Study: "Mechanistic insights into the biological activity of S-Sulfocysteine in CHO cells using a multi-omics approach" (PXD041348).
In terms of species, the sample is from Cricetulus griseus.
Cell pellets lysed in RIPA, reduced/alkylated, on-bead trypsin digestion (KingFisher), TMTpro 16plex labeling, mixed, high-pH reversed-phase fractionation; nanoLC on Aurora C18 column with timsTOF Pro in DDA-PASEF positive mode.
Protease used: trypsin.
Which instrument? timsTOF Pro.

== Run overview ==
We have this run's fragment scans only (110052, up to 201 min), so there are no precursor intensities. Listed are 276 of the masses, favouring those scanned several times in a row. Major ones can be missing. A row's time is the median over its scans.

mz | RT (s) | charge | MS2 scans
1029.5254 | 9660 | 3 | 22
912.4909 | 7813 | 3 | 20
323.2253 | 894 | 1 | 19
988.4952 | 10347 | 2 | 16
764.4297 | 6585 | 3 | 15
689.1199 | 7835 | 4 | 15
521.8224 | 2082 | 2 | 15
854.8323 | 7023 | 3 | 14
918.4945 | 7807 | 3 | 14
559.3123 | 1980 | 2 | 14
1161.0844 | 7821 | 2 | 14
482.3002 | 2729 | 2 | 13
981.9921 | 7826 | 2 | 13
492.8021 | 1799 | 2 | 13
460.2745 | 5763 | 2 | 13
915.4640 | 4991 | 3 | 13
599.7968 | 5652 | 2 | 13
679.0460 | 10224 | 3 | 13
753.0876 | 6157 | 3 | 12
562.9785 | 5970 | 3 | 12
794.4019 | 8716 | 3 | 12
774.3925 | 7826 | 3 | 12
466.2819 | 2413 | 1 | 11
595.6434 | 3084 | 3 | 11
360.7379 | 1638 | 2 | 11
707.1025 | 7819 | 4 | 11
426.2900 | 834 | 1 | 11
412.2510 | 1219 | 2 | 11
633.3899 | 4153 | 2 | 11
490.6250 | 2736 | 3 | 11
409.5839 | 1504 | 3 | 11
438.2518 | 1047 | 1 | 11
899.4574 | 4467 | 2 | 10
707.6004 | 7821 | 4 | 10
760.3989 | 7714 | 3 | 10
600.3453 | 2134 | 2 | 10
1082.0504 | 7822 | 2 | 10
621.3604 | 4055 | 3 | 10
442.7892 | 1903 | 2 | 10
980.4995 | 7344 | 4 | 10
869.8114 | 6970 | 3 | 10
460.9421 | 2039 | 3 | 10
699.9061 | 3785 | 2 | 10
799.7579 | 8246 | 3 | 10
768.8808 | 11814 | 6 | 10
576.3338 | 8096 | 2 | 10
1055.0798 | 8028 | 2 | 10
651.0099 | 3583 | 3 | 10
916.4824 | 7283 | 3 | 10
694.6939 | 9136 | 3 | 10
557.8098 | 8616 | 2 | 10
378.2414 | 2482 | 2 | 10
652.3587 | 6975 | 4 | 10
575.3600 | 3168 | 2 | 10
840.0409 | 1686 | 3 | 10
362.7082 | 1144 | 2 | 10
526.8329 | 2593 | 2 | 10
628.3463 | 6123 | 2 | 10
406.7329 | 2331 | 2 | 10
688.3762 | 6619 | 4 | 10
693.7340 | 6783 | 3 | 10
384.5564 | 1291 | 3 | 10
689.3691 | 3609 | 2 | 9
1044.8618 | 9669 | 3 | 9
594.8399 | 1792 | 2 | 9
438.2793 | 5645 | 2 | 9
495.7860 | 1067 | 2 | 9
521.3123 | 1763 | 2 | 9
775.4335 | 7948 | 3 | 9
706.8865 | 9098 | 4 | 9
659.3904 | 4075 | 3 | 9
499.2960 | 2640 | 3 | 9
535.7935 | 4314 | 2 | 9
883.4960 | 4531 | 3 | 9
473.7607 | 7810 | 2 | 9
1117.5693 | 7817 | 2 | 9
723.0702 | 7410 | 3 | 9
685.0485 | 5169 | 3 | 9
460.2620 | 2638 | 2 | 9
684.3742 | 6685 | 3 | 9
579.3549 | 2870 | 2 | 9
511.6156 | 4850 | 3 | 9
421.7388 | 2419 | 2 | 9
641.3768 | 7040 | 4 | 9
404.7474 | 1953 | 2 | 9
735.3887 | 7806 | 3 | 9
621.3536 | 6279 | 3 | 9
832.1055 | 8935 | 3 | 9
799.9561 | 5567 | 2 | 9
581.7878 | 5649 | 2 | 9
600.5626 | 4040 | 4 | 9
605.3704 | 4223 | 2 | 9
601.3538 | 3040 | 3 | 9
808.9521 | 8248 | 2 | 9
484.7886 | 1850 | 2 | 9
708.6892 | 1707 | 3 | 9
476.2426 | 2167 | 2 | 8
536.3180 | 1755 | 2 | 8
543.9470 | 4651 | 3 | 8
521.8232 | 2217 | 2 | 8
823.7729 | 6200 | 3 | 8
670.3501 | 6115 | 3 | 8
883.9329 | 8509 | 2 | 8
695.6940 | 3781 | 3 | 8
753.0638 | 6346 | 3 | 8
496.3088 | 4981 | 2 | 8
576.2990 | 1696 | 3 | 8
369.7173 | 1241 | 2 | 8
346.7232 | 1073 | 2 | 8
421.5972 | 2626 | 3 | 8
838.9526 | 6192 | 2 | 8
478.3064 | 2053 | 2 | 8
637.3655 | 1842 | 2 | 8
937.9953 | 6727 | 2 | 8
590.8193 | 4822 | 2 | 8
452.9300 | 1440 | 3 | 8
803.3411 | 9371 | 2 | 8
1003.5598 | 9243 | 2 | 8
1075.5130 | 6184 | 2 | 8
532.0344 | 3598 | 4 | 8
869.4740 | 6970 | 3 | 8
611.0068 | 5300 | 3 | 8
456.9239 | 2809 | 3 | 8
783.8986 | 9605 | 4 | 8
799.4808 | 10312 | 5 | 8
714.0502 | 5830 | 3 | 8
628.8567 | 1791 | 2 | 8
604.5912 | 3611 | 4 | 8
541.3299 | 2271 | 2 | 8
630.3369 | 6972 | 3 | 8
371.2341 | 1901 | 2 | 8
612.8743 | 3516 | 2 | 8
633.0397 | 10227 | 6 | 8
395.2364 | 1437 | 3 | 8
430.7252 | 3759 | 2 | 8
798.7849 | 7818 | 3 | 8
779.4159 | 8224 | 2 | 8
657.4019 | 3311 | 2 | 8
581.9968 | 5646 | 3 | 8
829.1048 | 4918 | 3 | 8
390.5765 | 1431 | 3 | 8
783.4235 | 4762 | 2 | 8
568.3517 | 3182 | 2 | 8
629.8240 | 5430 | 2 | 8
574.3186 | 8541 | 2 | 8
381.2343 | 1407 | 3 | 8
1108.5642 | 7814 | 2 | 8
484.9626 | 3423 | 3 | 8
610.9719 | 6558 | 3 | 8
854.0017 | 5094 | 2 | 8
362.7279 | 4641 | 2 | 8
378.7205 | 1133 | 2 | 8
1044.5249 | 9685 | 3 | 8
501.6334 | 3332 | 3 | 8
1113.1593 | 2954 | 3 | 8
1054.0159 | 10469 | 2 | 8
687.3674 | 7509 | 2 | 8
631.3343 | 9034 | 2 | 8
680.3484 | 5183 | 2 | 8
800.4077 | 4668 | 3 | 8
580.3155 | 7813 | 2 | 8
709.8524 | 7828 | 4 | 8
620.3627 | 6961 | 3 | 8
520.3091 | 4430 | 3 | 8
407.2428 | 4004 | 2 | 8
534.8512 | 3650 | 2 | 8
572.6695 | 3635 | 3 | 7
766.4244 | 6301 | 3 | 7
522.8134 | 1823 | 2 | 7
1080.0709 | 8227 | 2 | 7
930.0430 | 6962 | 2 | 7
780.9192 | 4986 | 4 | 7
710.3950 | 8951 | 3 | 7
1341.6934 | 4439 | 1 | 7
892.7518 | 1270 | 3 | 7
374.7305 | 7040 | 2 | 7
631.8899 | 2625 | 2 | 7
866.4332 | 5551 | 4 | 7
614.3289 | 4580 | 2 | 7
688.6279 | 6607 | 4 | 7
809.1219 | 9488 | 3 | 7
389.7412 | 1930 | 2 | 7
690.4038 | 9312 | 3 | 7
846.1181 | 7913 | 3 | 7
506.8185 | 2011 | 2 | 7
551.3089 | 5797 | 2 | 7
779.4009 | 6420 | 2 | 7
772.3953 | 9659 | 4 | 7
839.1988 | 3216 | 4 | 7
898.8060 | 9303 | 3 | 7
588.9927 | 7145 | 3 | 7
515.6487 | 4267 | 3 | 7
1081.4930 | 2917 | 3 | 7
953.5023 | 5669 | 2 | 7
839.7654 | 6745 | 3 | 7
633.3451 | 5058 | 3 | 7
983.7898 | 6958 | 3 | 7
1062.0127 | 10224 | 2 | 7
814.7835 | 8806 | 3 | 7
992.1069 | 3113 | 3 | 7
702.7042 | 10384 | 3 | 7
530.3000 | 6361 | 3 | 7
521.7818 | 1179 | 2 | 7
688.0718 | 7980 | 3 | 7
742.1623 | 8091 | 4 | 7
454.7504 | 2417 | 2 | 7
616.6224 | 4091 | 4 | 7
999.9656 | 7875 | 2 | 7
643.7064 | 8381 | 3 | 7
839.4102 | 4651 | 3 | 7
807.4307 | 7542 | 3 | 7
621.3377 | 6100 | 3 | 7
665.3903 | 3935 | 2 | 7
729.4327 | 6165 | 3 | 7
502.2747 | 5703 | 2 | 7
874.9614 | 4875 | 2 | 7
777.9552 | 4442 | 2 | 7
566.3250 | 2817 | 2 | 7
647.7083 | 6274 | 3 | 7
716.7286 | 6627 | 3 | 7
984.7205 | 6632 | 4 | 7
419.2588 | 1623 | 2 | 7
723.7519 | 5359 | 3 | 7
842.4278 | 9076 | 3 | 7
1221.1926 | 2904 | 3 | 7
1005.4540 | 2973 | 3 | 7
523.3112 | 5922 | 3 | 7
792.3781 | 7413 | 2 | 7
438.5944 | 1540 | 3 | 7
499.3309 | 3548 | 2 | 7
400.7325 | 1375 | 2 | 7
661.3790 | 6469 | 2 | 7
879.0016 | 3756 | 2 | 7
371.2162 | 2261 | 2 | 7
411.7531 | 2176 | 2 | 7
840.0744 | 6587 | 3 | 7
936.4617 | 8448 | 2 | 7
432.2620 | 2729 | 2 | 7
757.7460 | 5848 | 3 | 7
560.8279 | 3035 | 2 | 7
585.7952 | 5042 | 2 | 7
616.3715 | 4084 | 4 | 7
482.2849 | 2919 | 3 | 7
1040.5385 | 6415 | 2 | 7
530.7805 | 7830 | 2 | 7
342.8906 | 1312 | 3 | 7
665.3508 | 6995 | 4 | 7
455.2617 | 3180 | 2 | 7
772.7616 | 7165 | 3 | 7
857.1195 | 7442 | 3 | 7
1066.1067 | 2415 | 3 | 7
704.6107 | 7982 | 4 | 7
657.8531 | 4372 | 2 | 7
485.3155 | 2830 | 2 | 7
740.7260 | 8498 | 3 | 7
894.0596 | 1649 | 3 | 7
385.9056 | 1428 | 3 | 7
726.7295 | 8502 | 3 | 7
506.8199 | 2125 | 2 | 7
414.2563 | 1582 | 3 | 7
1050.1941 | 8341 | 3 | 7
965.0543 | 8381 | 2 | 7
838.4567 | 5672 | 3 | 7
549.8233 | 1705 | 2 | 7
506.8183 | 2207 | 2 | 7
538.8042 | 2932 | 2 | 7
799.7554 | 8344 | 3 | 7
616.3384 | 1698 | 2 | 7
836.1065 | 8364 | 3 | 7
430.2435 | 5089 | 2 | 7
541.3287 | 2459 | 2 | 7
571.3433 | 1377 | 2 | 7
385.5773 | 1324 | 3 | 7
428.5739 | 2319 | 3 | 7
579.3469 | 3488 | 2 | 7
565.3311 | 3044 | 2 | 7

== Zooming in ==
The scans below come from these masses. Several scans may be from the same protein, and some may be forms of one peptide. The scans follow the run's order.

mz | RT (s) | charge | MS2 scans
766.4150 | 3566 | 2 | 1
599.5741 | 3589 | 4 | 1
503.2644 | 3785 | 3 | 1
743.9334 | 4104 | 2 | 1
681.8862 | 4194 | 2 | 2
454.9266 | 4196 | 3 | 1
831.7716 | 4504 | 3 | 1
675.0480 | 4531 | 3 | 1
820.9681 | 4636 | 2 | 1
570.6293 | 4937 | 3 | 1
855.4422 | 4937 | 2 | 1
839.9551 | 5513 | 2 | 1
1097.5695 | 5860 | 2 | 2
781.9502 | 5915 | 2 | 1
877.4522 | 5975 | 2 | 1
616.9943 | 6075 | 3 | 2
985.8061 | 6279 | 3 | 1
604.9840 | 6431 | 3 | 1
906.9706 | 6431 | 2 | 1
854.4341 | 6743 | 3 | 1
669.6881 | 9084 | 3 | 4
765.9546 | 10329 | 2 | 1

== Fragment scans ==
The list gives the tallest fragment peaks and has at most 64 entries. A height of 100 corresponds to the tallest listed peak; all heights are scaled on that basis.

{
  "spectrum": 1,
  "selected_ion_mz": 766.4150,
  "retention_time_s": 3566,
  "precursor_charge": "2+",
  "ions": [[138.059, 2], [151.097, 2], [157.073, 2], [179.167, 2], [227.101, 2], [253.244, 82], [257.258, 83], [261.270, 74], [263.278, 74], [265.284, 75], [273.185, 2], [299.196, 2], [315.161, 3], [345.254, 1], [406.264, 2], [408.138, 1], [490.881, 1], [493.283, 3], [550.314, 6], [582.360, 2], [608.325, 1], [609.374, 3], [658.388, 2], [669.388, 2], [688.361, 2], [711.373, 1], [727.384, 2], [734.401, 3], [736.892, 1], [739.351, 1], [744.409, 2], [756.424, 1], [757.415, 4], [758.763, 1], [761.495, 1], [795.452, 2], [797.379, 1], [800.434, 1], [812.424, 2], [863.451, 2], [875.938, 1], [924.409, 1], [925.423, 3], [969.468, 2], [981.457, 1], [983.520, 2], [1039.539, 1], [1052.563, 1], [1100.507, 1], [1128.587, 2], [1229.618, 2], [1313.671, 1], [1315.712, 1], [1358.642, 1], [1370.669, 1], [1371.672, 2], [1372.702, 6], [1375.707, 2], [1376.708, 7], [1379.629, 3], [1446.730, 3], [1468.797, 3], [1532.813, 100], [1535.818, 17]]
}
Peak identities: {"582.360": "y2", "669.388": "y3", "756.424": "y4", "1039.539": "y7", "406.264": "b1", "550.314": "b3", "863.451": "b6", "757.415": "prec-H2O^2+"}
Peptide call: (+304.21)-TSGPESSMK(+304.21) - 90%

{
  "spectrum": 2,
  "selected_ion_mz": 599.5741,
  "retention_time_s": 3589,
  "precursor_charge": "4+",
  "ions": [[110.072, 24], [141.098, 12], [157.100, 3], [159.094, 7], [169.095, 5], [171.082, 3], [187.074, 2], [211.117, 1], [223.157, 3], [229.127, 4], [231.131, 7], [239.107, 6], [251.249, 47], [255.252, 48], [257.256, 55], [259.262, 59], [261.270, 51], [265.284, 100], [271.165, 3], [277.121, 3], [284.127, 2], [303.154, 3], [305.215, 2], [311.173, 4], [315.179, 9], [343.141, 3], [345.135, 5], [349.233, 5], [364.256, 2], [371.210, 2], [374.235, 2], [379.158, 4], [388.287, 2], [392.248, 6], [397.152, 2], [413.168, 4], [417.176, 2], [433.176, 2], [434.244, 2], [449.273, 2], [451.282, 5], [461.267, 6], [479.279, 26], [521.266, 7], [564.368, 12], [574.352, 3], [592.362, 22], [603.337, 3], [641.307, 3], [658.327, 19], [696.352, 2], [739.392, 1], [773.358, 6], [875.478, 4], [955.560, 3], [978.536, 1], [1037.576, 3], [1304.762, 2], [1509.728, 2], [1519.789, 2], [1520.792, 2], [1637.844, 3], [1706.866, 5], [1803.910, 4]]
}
Peak identities: {"434.244": "y4", "521.266": "y5", "658.327": "y6", "773.358": "y7", "603.337": "y8^2+", "1520.792": "y11", "1706.866": "y13", "1803.910": "y14", "392.248": "b1", "479.279": "b2", "592.362": "b3", "875.478": "b6", "315.179": "y3-H2O", "641.307": "y6-NH3", "461.267": "b2-H2O", "574.352": "b3-H2O", "364.256": "a1", "451.282": "a2", "564.368": "a3", "284.127": "internal PAD", "413.168": "internal PADE", "110.072": "imm H", "305.215": "cleaved tag"}
Peptide call: (+304.21)-SSLPADESVK(+304.21)DHSTTGR - 99%

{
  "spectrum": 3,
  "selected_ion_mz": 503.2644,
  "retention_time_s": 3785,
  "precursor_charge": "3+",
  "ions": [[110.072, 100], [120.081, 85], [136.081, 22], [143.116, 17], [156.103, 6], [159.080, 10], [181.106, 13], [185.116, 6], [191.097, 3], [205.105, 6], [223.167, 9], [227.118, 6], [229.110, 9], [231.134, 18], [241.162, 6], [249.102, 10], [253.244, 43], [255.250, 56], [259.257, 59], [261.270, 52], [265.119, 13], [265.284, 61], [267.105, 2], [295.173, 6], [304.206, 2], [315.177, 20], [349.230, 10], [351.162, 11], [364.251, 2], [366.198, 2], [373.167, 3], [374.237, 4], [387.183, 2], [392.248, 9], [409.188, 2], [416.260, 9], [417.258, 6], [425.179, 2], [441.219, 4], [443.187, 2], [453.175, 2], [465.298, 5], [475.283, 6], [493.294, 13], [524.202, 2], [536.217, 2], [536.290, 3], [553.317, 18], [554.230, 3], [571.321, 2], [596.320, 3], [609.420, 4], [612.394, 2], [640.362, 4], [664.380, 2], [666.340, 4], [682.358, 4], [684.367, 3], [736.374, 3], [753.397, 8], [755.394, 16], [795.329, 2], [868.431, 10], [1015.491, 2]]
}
Peak identities: {"416.260": "y4", "553.317": "y5", "682.358": "y6", "753.397": "y7", "868.431": "y8", "1015.491": "y9", "392.248": "b1", "493.294": "b2", "640.362": "b3", "755.394": "b4", "536.290": "y5-NH3", "736.374": "y7-NH3", "475.283": "b2-H2O", "364.251": "a1", "465.298": "a2", "453.175": "internal DAEH", "110.072": "imm H", "120.081": "imm F"}
Peptide call: (+304.21)-STFDAEHAGLR - 99%

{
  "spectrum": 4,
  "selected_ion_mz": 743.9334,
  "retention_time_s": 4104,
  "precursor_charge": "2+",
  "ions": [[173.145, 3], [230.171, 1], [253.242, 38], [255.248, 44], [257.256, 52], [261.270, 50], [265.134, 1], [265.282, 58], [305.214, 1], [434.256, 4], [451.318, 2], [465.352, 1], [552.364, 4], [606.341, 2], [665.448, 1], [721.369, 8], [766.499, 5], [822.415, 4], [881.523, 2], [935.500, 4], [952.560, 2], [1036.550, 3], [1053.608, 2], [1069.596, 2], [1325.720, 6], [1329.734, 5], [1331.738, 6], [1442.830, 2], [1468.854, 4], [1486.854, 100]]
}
Peak identities: {"451.318": "y1", "552.364": "y2", "665.448": "y3", "766.499": "y4", "881.523": "y5", "952.560": "y6", "1053.608": "y7", "434.256": "b1", "606.341": "b3", "721.369": "b4", "822.415": "b5", "935.500": "b6", "1036.550": "b7", "1486.854": "prec", "305.214": "cleaved tag"}
Peptide call: (+304.21)-ETADTITK(+304.21) - 90%

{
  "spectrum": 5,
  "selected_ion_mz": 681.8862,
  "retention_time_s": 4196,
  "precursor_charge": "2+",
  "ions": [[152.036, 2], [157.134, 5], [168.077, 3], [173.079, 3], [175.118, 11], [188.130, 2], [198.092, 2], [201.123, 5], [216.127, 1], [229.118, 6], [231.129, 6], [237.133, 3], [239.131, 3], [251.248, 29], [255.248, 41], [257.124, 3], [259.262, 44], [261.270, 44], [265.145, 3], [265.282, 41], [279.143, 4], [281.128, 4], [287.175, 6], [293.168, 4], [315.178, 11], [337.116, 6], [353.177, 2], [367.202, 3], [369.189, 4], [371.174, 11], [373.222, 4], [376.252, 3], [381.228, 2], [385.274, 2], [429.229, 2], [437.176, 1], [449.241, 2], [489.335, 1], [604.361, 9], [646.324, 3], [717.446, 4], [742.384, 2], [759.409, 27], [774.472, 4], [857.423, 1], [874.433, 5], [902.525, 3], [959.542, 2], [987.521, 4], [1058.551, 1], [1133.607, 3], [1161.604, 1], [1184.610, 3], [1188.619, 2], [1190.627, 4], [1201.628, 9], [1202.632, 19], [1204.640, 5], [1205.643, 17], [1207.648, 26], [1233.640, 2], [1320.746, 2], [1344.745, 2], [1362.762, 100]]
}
Peak identities: {"175.118": "y1", "646.324": "y6", "759.409": "y7", "874.433": "y8", "987.521": "y9", "376.252": "b1", "489.335": "b2", "604.361": "b3", "717.446": "b4", "774.472": "b5", "902.525": "b6", "959.542": "b7", "742.384": "y7-NH3", "1362.762": "prec"}
Peptide call: (+304.21)-AIDLGQGQTR - 90%

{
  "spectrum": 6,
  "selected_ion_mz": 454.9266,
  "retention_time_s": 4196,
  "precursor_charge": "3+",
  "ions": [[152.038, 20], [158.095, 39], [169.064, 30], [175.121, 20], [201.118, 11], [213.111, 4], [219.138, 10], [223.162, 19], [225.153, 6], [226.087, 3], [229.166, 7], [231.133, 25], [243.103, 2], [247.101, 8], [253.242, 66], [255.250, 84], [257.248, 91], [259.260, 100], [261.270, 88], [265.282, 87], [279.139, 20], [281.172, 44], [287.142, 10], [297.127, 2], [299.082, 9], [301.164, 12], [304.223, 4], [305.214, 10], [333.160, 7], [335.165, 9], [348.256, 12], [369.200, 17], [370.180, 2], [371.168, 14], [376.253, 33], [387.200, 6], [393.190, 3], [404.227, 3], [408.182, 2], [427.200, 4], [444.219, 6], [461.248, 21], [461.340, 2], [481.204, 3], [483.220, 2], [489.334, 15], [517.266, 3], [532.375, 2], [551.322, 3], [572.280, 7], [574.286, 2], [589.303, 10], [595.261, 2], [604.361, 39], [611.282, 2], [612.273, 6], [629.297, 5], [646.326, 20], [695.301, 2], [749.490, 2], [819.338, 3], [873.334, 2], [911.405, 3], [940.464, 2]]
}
The same neutral mass as scan 5, at another charge and at about the same time. Recurring here: scan 5's b1, b2, b3, y1 and y6.
Peak identities: {"175.121": "y1", "404.227": "y3", "461.248": "y4", "589.303": "y5", "646.326": "y6", "376.253": "b1", "489.334": "b2", "604.361": "b3", "158.095": "y1-NH3", "387.200": "y3-NH3", "444.219": "y4-NH3", "572.280": "y5-NH3", "629.297": "y6-NH3", "348.256": "a1", "461.340": "a2", "371.168": "internal GQGQ", "305.214": "cleaved tag"}
Peptide call: (+304.21)-AIDLGQGQTR - 99%

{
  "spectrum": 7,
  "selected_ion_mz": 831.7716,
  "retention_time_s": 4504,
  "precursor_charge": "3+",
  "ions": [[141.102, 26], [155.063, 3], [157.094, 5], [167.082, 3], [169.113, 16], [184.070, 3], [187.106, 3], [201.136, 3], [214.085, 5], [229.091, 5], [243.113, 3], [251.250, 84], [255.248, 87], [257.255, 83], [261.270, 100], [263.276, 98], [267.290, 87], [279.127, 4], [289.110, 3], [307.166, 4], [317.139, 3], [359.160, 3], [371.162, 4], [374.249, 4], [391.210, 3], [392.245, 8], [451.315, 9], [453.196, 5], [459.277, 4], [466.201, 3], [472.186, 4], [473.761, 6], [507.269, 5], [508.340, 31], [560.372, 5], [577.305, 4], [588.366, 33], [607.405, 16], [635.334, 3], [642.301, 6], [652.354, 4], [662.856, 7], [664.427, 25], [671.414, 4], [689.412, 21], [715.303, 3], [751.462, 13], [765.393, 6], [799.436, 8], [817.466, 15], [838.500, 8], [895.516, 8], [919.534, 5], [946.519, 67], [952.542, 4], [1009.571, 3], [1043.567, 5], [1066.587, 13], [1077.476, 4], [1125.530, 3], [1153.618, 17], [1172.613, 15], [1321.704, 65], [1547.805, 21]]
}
Peak identities: {"451.315": "y1", "508.340": "y2", "607.405": "y3", "664.427": "y4", "751.462": "y5", "838.500": "y6", "895.516": "y7", "952.542": "y8", "1009.571": "y9", "1066.587": "y10", "1153.618": "y11", "577.305": "y11^2+", "1321.704": "y13", "1547.805": "y15", "392.245": "b1", "588.366": "b3", "689.412": "b4", "817.466": "b5", "946.519": "b6", "1043.567": "b7", "1172.613": "b8", "652.354": "y13-H2O^2+", "765.393": "y15-H2O^2+", "671.414": "b4-H2O", "560.372": "a3", "229.091": "internal GGGG", "453.196": "internal EPEP"}
Peptide call: (+304.21)-SPVTQEPEPASGGGGSSGVGK(+304.21) - 99%

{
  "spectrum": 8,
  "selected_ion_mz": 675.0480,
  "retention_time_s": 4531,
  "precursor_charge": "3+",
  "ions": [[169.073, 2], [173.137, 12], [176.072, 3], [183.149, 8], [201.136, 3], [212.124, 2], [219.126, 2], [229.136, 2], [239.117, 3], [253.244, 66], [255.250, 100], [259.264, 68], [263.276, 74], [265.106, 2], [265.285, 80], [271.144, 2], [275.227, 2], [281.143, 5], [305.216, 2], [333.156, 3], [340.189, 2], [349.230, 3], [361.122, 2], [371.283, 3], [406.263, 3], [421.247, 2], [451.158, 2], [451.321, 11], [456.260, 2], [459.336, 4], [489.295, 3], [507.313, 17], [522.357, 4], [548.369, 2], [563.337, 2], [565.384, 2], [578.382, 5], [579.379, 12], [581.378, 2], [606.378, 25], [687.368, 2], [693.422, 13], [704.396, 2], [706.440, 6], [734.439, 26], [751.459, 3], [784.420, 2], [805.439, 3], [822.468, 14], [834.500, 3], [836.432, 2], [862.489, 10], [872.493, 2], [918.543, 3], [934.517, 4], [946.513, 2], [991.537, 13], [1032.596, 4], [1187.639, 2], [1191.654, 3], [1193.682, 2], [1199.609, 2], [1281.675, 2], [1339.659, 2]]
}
Peak identities: {"451.321": "y1", "522.357": "y2", "579.379": "y3", "693.422": "y4", "822.468": "y5", "1032.596": "y7", "406.263": "b1", "507.313": "b2", "606.378": "b3", "734.439": "b4", "862.489": "b5", "991.537": "b6", "805.439": "y5-NH3", "489.295": "b2-H2O", "578.382": "a3", "706.440": "a4", "834.500": "a5", "340.189": "internal EPL", "305.216": "cleaved tag"}
Peptide call: (+304.21)-TTVQQEPLENGAK(+304.21) - 99%

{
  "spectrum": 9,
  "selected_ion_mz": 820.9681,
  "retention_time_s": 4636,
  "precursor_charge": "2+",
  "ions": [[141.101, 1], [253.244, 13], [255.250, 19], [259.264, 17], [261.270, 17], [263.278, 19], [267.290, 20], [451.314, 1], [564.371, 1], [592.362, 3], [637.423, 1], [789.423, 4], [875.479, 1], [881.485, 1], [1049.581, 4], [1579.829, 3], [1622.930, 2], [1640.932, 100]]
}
Against scan 2, this peptide measures about 754.35 Da lighter. Recurring here: that scan's b3 and b6. Shifted by that mass: that scan's y14 to 1049.581 (y7 here).
Peak identities: {"451.314": "y1", "637.423": "y3", "881.485": "y5", "1049.581": "y7", "592.362": "b3", "875.479": "b6", "564.371": "a3", "1640.932": "prec"}
Peptide call: (+304.21)-SSLPADESVK(+304.21) - 90%

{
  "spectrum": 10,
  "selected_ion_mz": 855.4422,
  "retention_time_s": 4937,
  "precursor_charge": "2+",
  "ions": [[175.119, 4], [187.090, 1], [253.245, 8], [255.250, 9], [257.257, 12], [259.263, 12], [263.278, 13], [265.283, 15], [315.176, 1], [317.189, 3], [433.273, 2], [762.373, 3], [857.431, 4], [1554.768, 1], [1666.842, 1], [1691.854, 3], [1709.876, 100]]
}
Peak identities: {"175.119": "y1", "762.373": "y7", "433.273": "b1", "1709.876": "prec"}
Peptide call: (+304.21)-QIWTDEGSVSQR - 90%

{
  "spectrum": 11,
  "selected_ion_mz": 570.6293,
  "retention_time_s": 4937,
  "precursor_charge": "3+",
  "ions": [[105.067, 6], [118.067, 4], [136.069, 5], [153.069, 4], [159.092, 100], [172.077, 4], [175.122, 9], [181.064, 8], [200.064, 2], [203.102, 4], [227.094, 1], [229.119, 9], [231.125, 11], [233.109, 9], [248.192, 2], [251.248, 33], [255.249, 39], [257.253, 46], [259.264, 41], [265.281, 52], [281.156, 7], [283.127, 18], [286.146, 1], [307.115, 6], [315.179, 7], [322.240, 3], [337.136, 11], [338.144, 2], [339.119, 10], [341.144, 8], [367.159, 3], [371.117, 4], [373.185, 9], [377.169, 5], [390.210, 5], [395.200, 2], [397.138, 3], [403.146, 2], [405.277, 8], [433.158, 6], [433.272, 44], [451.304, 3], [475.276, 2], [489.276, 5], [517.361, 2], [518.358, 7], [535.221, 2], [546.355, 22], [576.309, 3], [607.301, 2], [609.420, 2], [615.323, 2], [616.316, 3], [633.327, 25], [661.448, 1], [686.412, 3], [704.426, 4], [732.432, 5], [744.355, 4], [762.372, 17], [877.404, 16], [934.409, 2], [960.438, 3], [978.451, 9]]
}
Same neutral mass as scan 10, in a different charge state and at about the same time. Recurring here: that scan's b1, y1 and y7.
Peak identities: {"175.122": "y1", "390.210": "y3", "489.276": "y4", "576.309": "y5", "633.327": "y6", "762.372": "y7", "877.404": "y8", "978.451": "y9", "433.272": "b1", "546.355": "b2", "732.432": "b3", "286.146": "y2-NH3", "373.185": "y3-NH3", "615.323": "y6-H2O", "616.316": "y6-NH3", "744.355": "y7-H2O", "960.438": "y9-H2O", "405.277": "a1", "518.358": "a2", "403.146": "internal TDEG", "159.092": "imm W"}
Peptide call: (+304.21)-QIWTDEGSVSQR - 99%

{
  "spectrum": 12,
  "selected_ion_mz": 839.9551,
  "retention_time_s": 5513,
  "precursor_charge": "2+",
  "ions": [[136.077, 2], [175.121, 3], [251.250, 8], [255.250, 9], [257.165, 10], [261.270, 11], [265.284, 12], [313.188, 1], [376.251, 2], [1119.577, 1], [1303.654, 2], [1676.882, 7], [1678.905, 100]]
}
Peak identities: {"175.121": "y1", "1119.577": "y10", "1303.654": "y12", "376.251": "b1", "1678.905": "prec", "136.077": "imm Y"}
Peptide call: (+304.21)-APSPSNGAELLYR - 90%

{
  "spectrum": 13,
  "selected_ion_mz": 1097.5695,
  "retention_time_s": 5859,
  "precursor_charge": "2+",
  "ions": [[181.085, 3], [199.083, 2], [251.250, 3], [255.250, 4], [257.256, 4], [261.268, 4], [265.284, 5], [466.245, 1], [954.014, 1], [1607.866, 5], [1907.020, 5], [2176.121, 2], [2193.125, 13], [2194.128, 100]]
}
Peak identities: {"466.245": "y4", "1607.866": "y12", "1907.020": "y15", "954.014": "y15^2+", "2194.128": "prec"}
Peptide call: (+42.01)-SSAPTTPPSVDK(+304.21)VDGFSR - 60% / something else - 40%

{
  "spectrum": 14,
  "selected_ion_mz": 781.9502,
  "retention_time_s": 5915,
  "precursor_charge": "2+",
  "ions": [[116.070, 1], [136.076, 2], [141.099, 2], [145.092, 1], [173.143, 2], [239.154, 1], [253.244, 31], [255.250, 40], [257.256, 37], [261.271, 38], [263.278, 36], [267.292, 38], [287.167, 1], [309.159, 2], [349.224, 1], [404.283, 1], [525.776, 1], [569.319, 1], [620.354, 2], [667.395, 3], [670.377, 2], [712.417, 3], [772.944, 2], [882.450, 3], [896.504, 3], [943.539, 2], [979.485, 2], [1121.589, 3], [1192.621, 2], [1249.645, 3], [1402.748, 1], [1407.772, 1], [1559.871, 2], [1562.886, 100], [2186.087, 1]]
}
Peak identities: {"667.395": "y3", "943.539": "y5", "404.283": "b1", "620.354": "b3", "896.504": "b5", "772.944": "prec-H2O^2+", "1562.886": "prec", "136.076": "imm Y"}
Peptide call: (+304.21)-VTDYISEK(+304.21) - 90%

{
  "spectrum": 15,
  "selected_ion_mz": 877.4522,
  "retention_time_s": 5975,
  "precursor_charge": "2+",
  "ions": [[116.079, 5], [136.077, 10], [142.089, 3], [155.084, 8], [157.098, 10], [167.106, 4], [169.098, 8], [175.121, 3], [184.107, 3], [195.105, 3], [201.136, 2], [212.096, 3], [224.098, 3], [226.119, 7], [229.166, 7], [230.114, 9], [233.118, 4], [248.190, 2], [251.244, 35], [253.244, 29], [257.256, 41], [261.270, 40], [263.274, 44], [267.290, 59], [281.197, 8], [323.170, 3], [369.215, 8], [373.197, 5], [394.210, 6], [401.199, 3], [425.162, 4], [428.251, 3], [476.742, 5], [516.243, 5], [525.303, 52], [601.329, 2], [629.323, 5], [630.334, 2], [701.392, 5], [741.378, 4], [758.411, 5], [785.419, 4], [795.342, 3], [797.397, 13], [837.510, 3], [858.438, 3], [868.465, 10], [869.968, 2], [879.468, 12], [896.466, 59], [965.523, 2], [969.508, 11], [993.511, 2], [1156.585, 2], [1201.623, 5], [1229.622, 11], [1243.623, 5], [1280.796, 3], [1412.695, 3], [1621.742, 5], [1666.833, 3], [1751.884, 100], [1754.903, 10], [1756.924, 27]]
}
Peak identities: nothing assigned
Peptide call: unassigned

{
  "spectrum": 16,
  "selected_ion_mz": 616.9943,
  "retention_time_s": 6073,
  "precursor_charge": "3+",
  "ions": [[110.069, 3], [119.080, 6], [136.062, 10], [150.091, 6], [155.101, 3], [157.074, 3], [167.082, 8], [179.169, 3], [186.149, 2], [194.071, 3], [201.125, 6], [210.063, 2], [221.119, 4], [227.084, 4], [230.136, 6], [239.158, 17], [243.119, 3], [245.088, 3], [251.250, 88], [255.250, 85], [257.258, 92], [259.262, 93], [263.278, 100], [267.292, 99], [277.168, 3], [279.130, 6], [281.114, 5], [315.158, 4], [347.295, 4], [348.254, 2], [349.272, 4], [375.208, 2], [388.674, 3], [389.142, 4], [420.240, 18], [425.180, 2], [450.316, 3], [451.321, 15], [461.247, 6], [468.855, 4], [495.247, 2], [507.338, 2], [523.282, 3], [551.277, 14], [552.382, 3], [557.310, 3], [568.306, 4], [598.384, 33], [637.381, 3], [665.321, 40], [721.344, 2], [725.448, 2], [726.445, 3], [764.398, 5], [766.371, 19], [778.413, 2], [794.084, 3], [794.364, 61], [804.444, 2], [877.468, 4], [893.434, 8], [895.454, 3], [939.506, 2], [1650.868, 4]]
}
Peak identities: {"451.321": "y1", "598.384": "y2", "726.445": "y3", "420.240": "b1", "551.277": "b2", "665.321": "b3", "794.364": "b4", "893.434": "b5", "939.506": "y5-NH3", "523.282": "a2", "766.371": "a4"}
Peptide call: (+304.21)-DMNEVETQFK(+304.21) - 99%

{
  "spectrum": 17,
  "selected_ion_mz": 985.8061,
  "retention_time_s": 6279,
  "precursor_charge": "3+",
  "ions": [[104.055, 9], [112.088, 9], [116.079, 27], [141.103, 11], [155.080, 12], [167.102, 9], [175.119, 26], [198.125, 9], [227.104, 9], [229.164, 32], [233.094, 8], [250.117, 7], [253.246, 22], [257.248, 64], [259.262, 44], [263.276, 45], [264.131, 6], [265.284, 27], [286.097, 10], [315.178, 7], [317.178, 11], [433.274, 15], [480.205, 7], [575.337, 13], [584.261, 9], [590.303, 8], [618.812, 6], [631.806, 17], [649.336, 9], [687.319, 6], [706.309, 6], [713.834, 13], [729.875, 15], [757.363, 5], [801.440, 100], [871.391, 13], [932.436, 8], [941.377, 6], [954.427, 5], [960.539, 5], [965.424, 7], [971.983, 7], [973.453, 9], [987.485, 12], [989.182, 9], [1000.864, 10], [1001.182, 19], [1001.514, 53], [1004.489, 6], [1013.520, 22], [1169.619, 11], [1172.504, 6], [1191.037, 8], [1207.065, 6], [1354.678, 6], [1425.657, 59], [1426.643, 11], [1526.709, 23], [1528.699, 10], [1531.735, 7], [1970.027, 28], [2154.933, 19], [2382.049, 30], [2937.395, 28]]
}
Peak identities: {"175.119": "y1", "687.319": "y4", "1425.657": "y10", "1526.709": "y11", "2154.933": "y17", "1191.037": "y19^2+", "433.274": "b1", "575.337": "b3", "801.440": "b5", "1013.520": "b7", "871.391": "y13-NH3^2+", "104.055": "imm M", "112.088": "imm R-NH3"}
Peptide call: (+304.21)-QAAPEPDPSTMTPQEQQQYWYR - 90%

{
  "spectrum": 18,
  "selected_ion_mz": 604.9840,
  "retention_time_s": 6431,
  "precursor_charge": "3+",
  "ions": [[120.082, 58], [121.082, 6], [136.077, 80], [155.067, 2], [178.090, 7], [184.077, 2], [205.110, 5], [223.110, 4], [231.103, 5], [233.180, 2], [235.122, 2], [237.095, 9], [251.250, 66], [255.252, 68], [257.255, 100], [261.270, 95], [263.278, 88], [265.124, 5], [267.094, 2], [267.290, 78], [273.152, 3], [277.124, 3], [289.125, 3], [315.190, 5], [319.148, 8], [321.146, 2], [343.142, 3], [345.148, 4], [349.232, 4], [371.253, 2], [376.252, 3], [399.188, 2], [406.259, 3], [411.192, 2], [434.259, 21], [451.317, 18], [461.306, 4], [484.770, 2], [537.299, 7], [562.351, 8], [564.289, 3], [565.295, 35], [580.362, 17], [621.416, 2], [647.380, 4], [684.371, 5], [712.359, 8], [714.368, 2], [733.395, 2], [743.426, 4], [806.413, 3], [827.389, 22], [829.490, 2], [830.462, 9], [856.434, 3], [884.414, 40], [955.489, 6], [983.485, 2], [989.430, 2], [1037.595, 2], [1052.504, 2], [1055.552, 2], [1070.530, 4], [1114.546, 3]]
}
Peak identities: {"451.317": "y1", "580.362": "y2", "743.426": "y3", "830.462": "y4", "434.259": "b1", "565.295": "b2", "712.359": "b3", "827.389": "b4", "884.414": "b5", "983.485": "b6", "1070.530": "b7", "562.351": "y2-H2O", "484.770": "y6-H2O^2+", "1052.504": "b7-H2O", "406.259": "a1", "537.299": "a2", "684.371": "a3", "955.489": "a6", "120.082": "imm F", "136.077": "imm Y"}
Peptide call: (+304.21)-EMFDGVSYEK(+304.21) - 99%

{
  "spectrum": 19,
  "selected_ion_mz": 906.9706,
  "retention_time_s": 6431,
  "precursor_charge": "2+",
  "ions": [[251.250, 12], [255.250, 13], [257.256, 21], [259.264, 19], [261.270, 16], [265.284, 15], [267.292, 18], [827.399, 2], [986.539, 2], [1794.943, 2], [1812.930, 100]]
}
Peak identities: {"986.539": "y6", "827.399": "b4", "1812.930": "prec"}
Peptide call: (+304.21)-EMFDGVSYEK(+304.21) - 60% / something else - 40%

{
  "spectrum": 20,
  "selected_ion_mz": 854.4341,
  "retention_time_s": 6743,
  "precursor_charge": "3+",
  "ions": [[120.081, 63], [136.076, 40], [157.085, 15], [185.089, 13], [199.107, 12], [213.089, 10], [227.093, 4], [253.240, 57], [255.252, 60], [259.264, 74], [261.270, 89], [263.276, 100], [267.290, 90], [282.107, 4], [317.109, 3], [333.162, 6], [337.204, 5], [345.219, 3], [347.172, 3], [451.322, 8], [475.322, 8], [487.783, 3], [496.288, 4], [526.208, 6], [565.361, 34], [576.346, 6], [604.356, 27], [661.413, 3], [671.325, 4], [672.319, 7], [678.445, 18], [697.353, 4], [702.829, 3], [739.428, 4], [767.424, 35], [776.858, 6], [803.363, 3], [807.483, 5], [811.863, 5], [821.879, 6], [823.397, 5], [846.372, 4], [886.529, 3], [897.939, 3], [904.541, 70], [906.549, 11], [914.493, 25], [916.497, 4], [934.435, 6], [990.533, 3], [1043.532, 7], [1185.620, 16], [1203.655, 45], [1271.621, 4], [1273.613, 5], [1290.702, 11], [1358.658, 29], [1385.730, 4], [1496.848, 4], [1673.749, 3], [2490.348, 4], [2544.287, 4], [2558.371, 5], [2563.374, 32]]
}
Peak identities: {"451.322": "y1", "565.361": "y2", "678.445": "y3", "807.483": "y4", "904.541": "y5", "496.288": "y6^2+", "1203.655": "y8", "1290.702": "y9", "897.939": "y13^2+", "475.322": "b2", "604.356": "b3", "767.424": "b4", "914.493": "b5", "1271.621": "b8", "1358.658": "b9", "661.413": "y3-NH3", "886.529": "y5-H2O", "487.783": "y6-NH3^2+", "1185.620": "y8-H2O", "739.428": "a4", "317.109": "internal DNS", "120.081": "imm F", "136.076": "imm Y"}
Peptide call: (+304.21)-AVEYFQDNSPDSPELNK(+304.21) - 99%

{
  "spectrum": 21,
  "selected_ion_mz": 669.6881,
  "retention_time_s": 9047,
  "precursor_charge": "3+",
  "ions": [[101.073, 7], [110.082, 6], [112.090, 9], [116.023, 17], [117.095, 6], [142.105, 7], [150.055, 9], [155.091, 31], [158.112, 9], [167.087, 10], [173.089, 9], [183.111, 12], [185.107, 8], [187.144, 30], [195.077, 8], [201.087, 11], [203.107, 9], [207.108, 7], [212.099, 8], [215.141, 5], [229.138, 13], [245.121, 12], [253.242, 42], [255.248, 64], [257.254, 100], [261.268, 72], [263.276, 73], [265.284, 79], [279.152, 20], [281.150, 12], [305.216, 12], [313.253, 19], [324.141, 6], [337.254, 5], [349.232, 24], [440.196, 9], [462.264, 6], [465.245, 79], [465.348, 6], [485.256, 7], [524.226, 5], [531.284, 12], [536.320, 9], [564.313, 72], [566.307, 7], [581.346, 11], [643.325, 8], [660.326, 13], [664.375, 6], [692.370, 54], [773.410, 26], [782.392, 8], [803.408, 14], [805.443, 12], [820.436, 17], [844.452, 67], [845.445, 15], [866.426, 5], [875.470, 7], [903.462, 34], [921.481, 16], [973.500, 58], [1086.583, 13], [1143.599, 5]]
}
Peak identities: {"531.284": "y4", "660.326": "y5", "773.410": "y6", "844.452": "y7", "973.500": "y8", "1086.583": "y9", "465.245": "b1", "564.313": "b2", "692.370": "b3", "820.436": "b4", "921.481": "b5", "803.408": "b4-NH3", "903.462": "b5-H2O", "536.320": "a2", "664.375": "a3", "305.216": "cleaved tag"}
Peptide call: (+304.21)-C(+57.02)VQQTIEAIEENIR - 99%

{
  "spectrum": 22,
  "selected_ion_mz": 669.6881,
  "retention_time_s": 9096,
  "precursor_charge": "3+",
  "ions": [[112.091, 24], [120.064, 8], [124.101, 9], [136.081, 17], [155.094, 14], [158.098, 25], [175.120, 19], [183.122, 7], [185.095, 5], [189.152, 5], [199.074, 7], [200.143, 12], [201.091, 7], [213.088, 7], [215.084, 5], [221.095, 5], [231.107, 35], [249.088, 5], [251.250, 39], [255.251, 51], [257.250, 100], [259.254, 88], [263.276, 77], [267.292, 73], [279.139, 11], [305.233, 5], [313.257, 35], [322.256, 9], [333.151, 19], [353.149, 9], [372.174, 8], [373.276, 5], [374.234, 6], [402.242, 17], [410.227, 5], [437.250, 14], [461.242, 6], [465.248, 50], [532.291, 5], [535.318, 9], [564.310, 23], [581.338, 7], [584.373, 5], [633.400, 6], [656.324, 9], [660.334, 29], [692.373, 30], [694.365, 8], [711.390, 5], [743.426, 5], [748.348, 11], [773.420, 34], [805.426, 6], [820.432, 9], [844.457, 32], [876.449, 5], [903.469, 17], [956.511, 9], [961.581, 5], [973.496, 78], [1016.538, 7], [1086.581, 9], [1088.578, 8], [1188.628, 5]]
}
Same precursor as scan 21. Shared peaks include that scan's b2, b3, b4, y5, y6, y7, y8 and y9.
Peak identities: {"175.120": "y1", "402.242": "y3", "660.334": "y5", "773.420": "y6", "844.457": "y7", "973.496": "y8", "1086.581": "y9", "465.248": "b1", "564.310": "b2", "692.373": "b3", "820.432": "b4", "903.469": "b5-H2O", "1016.538": "b6-H2O", "437.250": "a1", "372.174": "internal IEE"}
Peptide call: (+304.21)-C(+57.02)VQQTIEAIEENIR - 99%

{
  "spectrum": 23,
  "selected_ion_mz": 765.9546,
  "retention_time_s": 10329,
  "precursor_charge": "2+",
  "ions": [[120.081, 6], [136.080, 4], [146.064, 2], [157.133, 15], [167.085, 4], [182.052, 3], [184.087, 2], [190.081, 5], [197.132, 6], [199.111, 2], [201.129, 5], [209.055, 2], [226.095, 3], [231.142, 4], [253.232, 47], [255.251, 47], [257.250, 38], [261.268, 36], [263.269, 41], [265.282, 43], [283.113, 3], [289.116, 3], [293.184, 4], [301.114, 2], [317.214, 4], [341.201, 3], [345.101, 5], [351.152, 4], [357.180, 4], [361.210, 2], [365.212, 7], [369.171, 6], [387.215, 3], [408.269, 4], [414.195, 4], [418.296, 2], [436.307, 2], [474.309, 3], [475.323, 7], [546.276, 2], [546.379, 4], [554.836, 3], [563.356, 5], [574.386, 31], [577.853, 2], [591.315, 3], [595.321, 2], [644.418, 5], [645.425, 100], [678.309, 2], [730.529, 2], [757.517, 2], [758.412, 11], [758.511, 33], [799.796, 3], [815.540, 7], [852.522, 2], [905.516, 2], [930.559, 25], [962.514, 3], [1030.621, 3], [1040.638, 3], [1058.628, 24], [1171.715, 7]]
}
Peak identities: {"418.296": "b1", "475.323": "b2", "574.386": "b3", "645.425": "b4", "758.511": "b5", "815.540": "b6", "930.559": "b7", "1058.628": "b8", "1171.715": "b9", "1030.621": "a8", "301.114": "internal GDQ", "357.180": "internal DQI"}
Peptide call: (+304.21)-IGVAIGDQILDL - 99%

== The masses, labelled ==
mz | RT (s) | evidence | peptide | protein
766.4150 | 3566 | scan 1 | (+304.21)-TSGPESSMK(+304.21) | Pogz
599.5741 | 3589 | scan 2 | (+304.21)-SSLPADESVK(+304.21)DHSTTGR | Sel1l
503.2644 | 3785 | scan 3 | (+304.21)-STFDAEHAGLR | Ylpm1
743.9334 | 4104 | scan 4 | (+304.21)-ETADTITK(+304.21) | Reep5
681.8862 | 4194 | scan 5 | (+304.21)-AIDLGQGQTR | Fah
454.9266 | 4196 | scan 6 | (+304.21)-AIDLGQGQTR | Fah
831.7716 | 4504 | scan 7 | (+304.21)-SPVTQEPEPASGGGGSSGVGK(+304.21) | Pogz
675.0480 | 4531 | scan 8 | (+304.21)-TTVQQEPLENGAK(+304.21) | Ylpm1
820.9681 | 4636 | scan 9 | (+304.21)-SSLPADESVK(+304.21) | Sel1l
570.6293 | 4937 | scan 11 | (+304.21)-QIWTDEGSVSQR | Erap1
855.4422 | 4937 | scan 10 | (+304.21)-QIWTDEGSVSQR | Erap1
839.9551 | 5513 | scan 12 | (+304.21)-APSPSNGAELLYR | Reep5
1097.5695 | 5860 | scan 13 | (+42.01)-SSAPTTPPSVDK(+304.21)VDGFSR (uncertain) | Ppp2r5e, if the peptide is right
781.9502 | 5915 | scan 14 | (+304.21)-VTDYISEK(+304.21) | Exoc7
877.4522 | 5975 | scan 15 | no label | -
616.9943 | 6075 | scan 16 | (+304.21)-DMNEVETQFK(+304.21) | Erap1
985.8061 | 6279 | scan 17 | (+304.21)-QAAPEPDPSTMTPQEQQQYWYR | Ylpm1
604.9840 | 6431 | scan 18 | (+304.21)-EMFDGVSYEK(+304.21) | Erap1
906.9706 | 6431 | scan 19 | (+304.21)-EMFDGVSYEK(+304.21) (uncertain) | Erap1, if the peptide is right
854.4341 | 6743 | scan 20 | (+304.21)-AVEYFQDNSPDSPELNK(+304.21) | Exoc7
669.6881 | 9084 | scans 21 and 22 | (+304.21)-C(+57.02)VQQTIEAIEENIR | Erap1
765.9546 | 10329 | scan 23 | (+304.21)-IGVAIGDQILDL | Fah

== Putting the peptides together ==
- Scans 1 and 7: 2 peptides of Pogo transposable element with ZNF domain (Pogz, G3H306). These scans cover residues 348-356 and 947-967 of its 1411 residues.
- Scans 2 and 9: 2 peptides of Protein sel-1 homolog 1 (Sel1l, G3HA80). These scans cover residues 37-53 of its 794 residues.
- Scans 3, 8 and 17: 3 peptides of YLP motif-containing protein 1 (Ylpm1, A0A8C2M6C3). These scans cover residues 257-269, 277-298 and 1656-1666 of its 2124 residues.
- Scans 4 and 12: 2 peptides of Receptor expression-enhancing protein (Reep5, A0A8C2QFU2). These scans cover residues 126-138 and 165-172 of its 189 residues.
- Scans 5, 6 and 23: 2 peptides of Fumarylacetoacetase (Fah, A0A3L7HX59). These scans cover residues 32-43 and 372-381 of its 419 residues.
- Scans 10, 11, 16, 18, 21 and 22: 4 peptides of Aminopeptidase (Erap1, A0A9J7FHF3). These scans cover residues 432-441, 692-701, 715-726 and 908-921 of its 941 residues. Scan 19 may belong here too.
- Scans 14 and 20: 2 peptides of Exocyst complex component 7 (Exoc7, A0A9J7GDJ5). These scans cover residues 122-138 and 598-605 of its 707 residues.